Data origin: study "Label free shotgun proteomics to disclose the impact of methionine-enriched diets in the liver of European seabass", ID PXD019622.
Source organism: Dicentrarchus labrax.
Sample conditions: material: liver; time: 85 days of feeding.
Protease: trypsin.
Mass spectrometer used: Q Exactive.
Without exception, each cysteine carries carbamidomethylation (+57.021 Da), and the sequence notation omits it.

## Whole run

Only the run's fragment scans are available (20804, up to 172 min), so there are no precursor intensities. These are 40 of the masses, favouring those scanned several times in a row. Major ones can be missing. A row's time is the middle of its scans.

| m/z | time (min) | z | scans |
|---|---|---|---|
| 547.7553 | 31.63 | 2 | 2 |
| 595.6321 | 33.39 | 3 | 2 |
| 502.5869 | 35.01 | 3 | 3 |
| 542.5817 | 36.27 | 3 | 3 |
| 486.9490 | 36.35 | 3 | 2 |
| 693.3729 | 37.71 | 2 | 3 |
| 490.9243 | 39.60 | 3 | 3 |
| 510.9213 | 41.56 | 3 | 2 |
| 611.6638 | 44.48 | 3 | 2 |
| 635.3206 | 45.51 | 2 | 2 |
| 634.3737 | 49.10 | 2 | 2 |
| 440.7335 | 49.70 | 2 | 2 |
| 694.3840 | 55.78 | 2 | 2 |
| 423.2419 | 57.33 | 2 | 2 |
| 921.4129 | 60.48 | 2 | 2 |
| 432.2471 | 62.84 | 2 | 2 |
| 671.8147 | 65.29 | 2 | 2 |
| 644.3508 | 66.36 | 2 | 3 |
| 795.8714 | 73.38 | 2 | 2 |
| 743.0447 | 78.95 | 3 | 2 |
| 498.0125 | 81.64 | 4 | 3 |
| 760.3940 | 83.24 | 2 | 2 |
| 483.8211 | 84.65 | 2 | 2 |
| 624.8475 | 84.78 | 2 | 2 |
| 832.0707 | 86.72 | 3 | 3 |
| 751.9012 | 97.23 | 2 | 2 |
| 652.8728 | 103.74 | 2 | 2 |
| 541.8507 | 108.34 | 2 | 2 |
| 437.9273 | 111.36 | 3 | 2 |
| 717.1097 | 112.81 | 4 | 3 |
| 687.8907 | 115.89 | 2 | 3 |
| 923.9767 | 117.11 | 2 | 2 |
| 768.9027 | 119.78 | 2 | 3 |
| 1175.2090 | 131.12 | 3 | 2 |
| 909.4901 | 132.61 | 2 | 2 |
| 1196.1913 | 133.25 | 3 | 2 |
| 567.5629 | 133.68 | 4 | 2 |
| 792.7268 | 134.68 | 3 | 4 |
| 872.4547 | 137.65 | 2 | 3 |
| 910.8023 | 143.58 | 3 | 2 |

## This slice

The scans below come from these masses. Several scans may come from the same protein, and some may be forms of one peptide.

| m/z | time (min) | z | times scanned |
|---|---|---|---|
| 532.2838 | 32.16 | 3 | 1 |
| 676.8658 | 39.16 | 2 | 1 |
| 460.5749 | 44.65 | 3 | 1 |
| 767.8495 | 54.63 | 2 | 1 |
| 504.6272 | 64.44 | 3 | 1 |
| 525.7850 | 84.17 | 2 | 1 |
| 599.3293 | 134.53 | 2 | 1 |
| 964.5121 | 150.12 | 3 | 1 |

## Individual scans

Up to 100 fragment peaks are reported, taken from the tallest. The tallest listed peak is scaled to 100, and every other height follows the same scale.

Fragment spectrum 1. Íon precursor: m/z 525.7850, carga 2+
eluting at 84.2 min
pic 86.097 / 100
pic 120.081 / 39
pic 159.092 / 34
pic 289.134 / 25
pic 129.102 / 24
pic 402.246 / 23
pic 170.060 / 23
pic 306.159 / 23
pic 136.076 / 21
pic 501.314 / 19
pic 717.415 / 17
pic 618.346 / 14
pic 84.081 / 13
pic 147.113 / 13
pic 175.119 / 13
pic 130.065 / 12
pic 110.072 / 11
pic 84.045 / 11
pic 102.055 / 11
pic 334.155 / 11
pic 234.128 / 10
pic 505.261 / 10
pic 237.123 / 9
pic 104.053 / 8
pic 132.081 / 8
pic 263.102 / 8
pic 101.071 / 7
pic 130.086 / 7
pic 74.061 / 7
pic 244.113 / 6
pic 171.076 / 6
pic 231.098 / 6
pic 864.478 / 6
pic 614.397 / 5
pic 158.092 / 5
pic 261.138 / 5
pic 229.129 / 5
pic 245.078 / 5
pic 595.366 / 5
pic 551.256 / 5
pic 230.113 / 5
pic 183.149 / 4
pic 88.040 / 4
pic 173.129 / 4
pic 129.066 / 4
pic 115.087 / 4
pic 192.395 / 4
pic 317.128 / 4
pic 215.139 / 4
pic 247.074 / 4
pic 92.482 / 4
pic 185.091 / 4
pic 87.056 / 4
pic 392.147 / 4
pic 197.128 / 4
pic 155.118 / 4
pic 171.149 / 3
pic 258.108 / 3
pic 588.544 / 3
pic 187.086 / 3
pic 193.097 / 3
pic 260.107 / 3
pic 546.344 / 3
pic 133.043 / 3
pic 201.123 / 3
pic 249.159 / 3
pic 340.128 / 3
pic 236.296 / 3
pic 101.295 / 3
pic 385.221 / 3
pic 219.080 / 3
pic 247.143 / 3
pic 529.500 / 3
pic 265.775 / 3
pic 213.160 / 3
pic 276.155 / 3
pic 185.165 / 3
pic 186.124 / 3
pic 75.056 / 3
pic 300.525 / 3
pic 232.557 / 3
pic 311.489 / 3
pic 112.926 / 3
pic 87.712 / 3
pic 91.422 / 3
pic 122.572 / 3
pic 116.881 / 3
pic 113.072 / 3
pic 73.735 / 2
Matched peaks:
mz,ion
147.113,y1 +K
276.155,y2 +E
505.261,y4 +TQ
618.346,y5 +L
717.415,y6 +V
864.478,y7 +F
334.155,b2 +WF
129.102,y1-H2O
130.086,y1-NH3
306.159,a2
74.061,immonium T
84.045,immonium E-H2O
84.081,immonium K-NH3
86.097,immonium L/I
101.071,immonium Q
102.055,immonium E
120.081,immonium F
159.092,immonium W
Best match: WFVLTQEK
Assignment confidence: confident, 99%

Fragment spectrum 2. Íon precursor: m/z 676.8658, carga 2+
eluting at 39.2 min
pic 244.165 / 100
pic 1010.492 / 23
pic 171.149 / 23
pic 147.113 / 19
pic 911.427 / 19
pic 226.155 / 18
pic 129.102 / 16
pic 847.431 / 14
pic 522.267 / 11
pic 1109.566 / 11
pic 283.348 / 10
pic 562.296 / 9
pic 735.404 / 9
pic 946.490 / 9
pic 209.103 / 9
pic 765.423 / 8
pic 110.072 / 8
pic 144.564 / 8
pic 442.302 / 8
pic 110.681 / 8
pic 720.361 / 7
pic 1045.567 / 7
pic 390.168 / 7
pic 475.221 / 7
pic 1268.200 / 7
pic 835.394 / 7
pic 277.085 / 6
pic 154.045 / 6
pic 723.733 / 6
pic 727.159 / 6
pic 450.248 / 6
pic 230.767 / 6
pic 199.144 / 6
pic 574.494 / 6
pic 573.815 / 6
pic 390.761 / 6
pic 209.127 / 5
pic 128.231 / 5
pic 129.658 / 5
Matched peaks:
mz,ion
147.113,y1 +K
244.165,y2 +P
442.302,y4 +VV
765.423,y7 +HAD
199.144,b2 +VV
475.221,b4 +M[+15.9949]E
911.427,b8
1010.492,b9 +V
1109.566,b10 +V
129.102,y1-H2O
226.155,y2-H2O
847.431,b8-CH4SO
1045.567,b10-CH4SO
171.149,a2
209.103,int(HA)
277.085,int(M[+15.9949]E)
390.168,int(M[+15.9949]EL)
110.072,immonium H
Best match: VVM[+15.9949]ELHADVVPK
Assignment confidence: confident, 99%

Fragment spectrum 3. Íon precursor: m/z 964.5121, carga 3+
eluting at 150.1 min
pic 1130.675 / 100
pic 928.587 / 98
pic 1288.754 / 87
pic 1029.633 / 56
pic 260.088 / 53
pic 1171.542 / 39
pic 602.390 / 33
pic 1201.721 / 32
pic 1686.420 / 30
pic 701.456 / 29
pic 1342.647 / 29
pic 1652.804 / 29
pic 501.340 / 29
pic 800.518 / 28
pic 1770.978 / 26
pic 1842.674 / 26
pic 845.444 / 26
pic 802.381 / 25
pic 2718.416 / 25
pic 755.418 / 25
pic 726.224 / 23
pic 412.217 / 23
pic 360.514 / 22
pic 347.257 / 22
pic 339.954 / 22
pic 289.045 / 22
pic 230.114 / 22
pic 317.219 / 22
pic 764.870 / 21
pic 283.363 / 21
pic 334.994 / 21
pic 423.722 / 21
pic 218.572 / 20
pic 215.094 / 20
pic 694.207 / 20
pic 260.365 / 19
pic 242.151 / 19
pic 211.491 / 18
Matched peaks:
mz,ion
317.219,y3 +GLK
501.340,y5 +AL
602.390,y6 +T
701.456,y7 +V
800.518,y8 +V
928.587,y10 +GA
1029.633,y11 +T
1130.675,y12 +T
1201.721,y13 +A
1288.754,y14 +S
260.088,b3 +SGD
1171.542,b12
230.114,int(TGA)
242.151,int(QL)
Best match: SGDAPMTVNQLGVAYVSATTGAVVTALGLK
Assignment confidence: fairly confident, 90%

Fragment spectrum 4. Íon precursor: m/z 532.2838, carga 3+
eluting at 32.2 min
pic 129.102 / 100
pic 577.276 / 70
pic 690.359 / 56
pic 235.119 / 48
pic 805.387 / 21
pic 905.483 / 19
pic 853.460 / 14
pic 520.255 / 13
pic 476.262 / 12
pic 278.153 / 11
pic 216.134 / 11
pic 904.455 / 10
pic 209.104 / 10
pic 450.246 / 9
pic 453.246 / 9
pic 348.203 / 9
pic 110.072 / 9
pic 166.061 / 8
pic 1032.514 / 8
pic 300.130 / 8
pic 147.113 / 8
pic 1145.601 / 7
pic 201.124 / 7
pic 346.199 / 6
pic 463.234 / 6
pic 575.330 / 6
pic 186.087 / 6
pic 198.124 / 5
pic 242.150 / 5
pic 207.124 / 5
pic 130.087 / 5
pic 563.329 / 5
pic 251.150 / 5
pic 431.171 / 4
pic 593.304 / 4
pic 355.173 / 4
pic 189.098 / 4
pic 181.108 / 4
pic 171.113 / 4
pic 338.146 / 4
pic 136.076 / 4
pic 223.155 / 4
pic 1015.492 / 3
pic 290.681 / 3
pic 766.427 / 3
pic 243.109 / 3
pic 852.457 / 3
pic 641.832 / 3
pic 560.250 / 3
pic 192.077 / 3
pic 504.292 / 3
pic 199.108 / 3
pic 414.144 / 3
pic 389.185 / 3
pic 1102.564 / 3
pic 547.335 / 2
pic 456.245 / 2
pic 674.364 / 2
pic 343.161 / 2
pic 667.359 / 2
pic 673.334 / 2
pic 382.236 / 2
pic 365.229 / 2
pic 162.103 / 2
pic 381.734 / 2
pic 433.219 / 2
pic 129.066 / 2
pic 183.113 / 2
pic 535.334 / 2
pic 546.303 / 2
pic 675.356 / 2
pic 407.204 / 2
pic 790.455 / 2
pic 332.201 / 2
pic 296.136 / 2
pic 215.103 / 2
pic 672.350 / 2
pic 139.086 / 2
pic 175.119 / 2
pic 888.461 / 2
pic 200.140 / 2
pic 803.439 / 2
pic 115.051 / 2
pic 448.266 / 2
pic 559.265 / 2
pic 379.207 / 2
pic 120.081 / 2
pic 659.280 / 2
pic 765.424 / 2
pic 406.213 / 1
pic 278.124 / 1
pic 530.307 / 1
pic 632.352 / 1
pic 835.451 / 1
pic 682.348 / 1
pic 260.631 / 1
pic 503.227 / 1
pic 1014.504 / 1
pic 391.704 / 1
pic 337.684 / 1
Matched peaks:
mz,ion
147.113,y1 +K
278.153,y2 +M
406.213,y3 +Q
463.234,y4 +G
520.255,y5 +G
260.631,y5++
577.276,y6 +G
690.359,y7 +I
805.387,y8 +D
904.455,y9 +V
1032.514,y10 +Q
1145.601,y11 +I
641.832,y12++ +H
216.134,b2 +SK
450.246,b4 +PH
563.329,b5 +I
346.199,b6++ +Q
790.455,b7 +V
905.483,b8 +D
453.246,b8++
129.102,y1-H2O
130.087,y1-NH3
389.185,y3-NH3
503.227,y5-NH3
560.250,y6-NH3
673.334,y7-NH3
1014.504,y10-H2O
1015.492,y10-NH3
198.124,b2-H2O
199.108,b2-NH3
433.219,b4-NH3
546.303,b5-NH3
674.364,b6-NH3
337.684,b6-NH3++
888.461,b8-NH3
535.334,a5
115.051,int(GG)
171.113,int(IG)
186.087,int(GQ)
207.124,int(PH-CO)
215.103,int(VD)
223.155,int(HI-CO)
235.119,int(PH)
242.150,int(IQ)
243.109,int(GGQ)
251.150,int(HI)
300.130,int(GGGQ)
343.161,int(QVD)
348.203,int(PHI)
379.207,int(HIQ)
456.245,int(IQVD)
476.262,int(PHIQ)
575.330,int(PHIQV)
110.072,immonium H
Best match: SKPHIQVDIGGGQMK
Assignment confidence: confident, 98%

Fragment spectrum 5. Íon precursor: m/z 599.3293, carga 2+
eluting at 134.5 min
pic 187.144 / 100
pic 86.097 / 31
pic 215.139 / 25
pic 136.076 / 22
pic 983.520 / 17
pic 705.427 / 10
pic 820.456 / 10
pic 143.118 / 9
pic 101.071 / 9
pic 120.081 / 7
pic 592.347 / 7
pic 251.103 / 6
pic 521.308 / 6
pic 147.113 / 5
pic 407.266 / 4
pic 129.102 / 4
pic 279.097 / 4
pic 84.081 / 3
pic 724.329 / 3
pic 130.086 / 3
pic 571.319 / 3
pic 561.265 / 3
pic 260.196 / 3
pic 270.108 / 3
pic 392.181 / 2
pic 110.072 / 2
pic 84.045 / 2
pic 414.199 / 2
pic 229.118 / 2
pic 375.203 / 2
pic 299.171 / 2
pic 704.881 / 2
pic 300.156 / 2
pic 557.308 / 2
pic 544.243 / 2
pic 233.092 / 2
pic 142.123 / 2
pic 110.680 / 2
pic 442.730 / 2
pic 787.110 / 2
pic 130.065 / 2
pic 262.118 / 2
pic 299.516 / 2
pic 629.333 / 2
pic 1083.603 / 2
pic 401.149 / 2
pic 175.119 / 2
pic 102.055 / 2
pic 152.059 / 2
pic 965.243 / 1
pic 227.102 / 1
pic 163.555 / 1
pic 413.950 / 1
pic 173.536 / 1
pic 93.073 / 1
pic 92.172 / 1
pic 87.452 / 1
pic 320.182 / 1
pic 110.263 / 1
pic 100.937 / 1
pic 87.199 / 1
Matched peaks:
mz,ion
147.113,y1 +K
260.196,y2 +L
407.266,y3 +F
521.308,y4 +N
592.347,y5 +A
705.427,y6 +L
820.456,y7 +D
983.520,y8 +Y
215.139,b2 +TL
129.102,y1-H2O
130.086,y1-NH3
187.144,a2
229.118,int(DL)
251.103,int(YD-CO)
262.118,int(NF)
279.097,int(YD)
299.171,int(LAN)
300.156,int(DLA)
375.203,int(NFL)
392.181,int(LYD)
414.199,int(DLAN)
84.081,immonium K-NH3
86.097,immonium L/I
120.081,immonium F
136.076,immonium Y
Best match: TLYDLANFLK
Assignment confidence: confident, 99%

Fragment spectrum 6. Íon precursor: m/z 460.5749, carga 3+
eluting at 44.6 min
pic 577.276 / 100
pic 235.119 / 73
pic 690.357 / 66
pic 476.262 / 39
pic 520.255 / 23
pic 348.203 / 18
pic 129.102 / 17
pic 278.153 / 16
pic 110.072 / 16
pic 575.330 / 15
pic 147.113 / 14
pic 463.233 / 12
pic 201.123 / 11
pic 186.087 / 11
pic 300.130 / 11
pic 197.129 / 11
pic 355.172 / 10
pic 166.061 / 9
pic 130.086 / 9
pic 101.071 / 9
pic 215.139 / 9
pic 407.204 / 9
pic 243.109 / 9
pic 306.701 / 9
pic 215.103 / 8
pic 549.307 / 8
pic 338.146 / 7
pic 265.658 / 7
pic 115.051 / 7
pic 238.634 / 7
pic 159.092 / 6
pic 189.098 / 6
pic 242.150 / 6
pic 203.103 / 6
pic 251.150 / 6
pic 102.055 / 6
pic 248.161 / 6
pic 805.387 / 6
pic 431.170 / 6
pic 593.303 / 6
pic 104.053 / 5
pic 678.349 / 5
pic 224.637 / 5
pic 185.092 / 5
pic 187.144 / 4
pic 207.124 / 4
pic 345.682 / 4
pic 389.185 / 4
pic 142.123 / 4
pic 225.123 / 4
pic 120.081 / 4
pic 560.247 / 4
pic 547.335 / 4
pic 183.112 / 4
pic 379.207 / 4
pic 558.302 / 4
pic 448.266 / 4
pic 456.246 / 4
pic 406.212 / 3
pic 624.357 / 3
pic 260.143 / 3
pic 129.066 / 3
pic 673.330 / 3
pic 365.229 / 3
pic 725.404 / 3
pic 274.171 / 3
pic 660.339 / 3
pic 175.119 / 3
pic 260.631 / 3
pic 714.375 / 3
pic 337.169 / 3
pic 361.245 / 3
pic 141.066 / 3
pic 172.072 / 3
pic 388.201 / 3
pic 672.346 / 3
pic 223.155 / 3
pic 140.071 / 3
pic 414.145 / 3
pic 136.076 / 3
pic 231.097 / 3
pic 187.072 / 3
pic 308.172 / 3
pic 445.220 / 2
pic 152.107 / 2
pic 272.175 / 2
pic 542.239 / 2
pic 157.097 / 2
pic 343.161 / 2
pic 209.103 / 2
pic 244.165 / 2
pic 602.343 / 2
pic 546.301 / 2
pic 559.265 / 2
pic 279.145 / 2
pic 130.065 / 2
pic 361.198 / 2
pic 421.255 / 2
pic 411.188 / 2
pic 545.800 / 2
Compared with scan 4, the neutral mass is about 215.13 Da lighter. The peaks in common include that scan's y1, y2, y3, y4, y5, y5++, y6 and y8. Shifted by that mass, divided by the ion's charge: scan 4's b4 to 235.119 (b2 here), b5 to 348.203 (b3 here), b6++ to 238.634 (b4++ here), b7 to 575.330 (b5 here), b8 to 690.357 (b6 here).
Matched peaks:
mz,ion
147.113,y1 +K
278.153,y2 +M
406.212,y3 +Q
463.233,y4 +G
520.255,y5 +G
260.631,y5++
577.276,y6 +G
805.387,y8 +DI
235.119,b2 +PH
348.203,b3 +I
476.262,b4 +Q
238.634,b4++
575.330,b5 +V
690.357,b6 +D
345.682,b6++
129.102,y1-H2O
130.086,y1-NH3
260.143,y2-H2O
388.201,y3-H2O
389.185,y3-NH3
445.220,y4-H2O
560.247,y6-NH3
558.302,b5-NH3
672.346,b6-H2O
673.330,b6-NH3
337.169,b6-NH3++
207.124,a2
448.266,a4
547.335,a5
115.051,int(GG)
172.072,int(GGG)
186.087,int(GQ)
215.103,int(VD)
223.155,int(HI-CO)
242.150,int(IQ)
243.109,int(GGQ)
251.150,int(HI)
300.130,int(GGGQ)
343.161,int(QVD)
379.207,int(HIQ)
456.246,int(IQVD)
101.071,immonium Q
104.053,immonium M
110.072,immonium H
Best match: PHIQVDIGGGQMK
Assignment confidence: confident, 99%

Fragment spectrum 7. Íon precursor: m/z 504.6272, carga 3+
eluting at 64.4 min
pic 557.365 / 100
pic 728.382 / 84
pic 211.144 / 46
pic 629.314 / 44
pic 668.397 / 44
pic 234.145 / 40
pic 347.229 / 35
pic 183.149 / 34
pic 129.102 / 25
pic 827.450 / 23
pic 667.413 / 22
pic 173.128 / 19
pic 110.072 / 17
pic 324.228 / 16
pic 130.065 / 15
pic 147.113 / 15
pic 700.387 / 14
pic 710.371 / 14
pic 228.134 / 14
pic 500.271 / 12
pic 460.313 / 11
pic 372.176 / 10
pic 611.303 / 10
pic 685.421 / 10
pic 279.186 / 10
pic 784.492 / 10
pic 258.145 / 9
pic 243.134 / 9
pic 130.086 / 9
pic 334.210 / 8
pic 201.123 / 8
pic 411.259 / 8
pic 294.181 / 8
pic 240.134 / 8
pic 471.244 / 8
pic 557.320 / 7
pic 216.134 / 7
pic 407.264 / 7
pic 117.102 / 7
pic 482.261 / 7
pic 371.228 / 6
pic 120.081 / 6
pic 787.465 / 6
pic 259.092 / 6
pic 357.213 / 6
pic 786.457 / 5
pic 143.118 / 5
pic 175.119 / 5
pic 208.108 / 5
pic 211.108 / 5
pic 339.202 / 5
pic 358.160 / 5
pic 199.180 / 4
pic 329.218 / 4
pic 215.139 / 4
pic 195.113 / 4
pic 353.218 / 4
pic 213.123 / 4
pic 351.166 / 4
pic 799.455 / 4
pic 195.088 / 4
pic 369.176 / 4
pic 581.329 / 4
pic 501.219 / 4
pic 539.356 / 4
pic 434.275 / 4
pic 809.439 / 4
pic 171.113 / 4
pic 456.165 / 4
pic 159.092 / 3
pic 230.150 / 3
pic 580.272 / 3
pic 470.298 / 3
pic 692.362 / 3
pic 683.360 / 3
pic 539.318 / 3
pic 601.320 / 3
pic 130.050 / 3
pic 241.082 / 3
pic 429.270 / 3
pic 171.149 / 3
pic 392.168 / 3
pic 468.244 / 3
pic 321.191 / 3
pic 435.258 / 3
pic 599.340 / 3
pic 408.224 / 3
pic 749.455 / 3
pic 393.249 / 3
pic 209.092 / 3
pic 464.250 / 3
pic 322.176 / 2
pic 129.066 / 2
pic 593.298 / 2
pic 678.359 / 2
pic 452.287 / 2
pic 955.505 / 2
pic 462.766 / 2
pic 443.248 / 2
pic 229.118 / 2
Matched peaks:
mz,ion
147.113,y1 +K
234.145,y2 +S
347.229,y3 +I
460.313,y4 +I
557.365,y5 +P
279.186,y5++
685.421,y6 +Q
784.492,y7 +V
258.145,b2 +KE
371.228,b3 +L
500.271,b4 +E
629.314,b5 +E
728.382,b6 +V
827.450,b7 +V
955.505,b8 +Q
129.102,y1-H2O
130.086,y1-NH3
216.134,y2-H2O
329.218,y3-H2O
539.356,y5-H2O
667.413,y6-H2O
668.397,y6-NH3
334.210,y6-H2O++
240.134,b2-H2O
353.218,b3-H2O
482.261,b4-H2O
611.303,b5-H2O
710.371,b6-H2O
809.439,b7-H2O
230.150,a2
601.320,a5
700.387,a6
799.455,a7
173.128,int(IS-CO)
183.149,int(PI-CO)
201.123,int(IS)
211.108,int(EV-H2O)
211.144,int(PI)
215.139,int(EL-CO)
228.134,int(VQ)
229.118,int(EV)
241.082,int(EE-H2O)
243.134,int(EL)
259.092,int(EE)
324.228,int(PII)
339.202,int(QPI)
358.160,int(EEV)
372.176,int(ELE)
411.259,int(PIIS)
452.287,int(QPII)
471.244,int(LEEV)
501.219,int(ELEE)
Best match: KELEEVVQPIISK
Assignment confidence: confident, 98%

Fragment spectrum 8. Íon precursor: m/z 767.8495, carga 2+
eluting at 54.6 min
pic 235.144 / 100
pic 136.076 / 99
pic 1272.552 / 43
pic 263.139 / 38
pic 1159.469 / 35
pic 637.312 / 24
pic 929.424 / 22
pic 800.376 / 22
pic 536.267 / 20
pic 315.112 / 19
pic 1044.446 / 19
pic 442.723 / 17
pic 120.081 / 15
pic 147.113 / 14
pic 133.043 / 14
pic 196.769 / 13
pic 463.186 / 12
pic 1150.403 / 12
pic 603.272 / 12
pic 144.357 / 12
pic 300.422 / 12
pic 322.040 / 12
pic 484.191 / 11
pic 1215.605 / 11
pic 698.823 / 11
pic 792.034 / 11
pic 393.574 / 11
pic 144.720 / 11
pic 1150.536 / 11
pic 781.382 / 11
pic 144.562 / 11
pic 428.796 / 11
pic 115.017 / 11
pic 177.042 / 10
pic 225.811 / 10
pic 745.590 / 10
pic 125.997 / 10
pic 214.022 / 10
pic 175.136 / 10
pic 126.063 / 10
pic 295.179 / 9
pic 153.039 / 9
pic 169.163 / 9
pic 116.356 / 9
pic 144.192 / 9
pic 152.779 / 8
Matched peaks:
mz,ion
147.113,y1 +K
536.267,y6
637.312,y7 +T
800.376,y8 +Y
929.424,y9 +E
1044.446,y10 +D
1159.469,y11 +D
1272.552,y12 +L
263.139,b2 +YV
235.144,a2
136.076,immonium Y
Best match: YVLDDEYTSSAGSK
Assignment confidence: confident, 99%

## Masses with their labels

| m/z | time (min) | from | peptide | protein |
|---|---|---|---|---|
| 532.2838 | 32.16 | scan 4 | SKPHIQVDIGGGQMK | hspa5 |
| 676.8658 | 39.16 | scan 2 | VVM[+15.9949]ELHADVVPK | ppiaa |
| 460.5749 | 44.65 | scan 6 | PHIQVDIGGGQMK | hspa5 |
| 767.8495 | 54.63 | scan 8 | YVLDDEYTSSAGSK | btk |
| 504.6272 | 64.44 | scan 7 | KELEEVVQPIISK | hspa5 |
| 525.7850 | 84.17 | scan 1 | WFVLTQEK | btk |
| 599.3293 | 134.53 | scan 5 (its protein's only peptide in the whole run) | TLYDLANFLK | timm50 (rests on one peptide) |
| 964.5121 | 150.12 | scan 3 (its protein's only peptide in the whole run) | SGDAPMTVNQLGVAYVSATTGAVVTALGLK | sfxn3 (rests on one peptide) |

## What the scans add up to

- Scans 1 and 8: 2 peptides of Tyrosine-protein kinase (btk, A0A8C4EVB9). These scans cover residues 29-36 and 522-535 of its 636 residues.
- Scans 4, 6 and 7: 3 peptides of Endoplasmic reticulum chaperone BIP (hspa5, A0A8C4DJ82). These scans cover residues 125-139 and 622-634 of its 657 residues.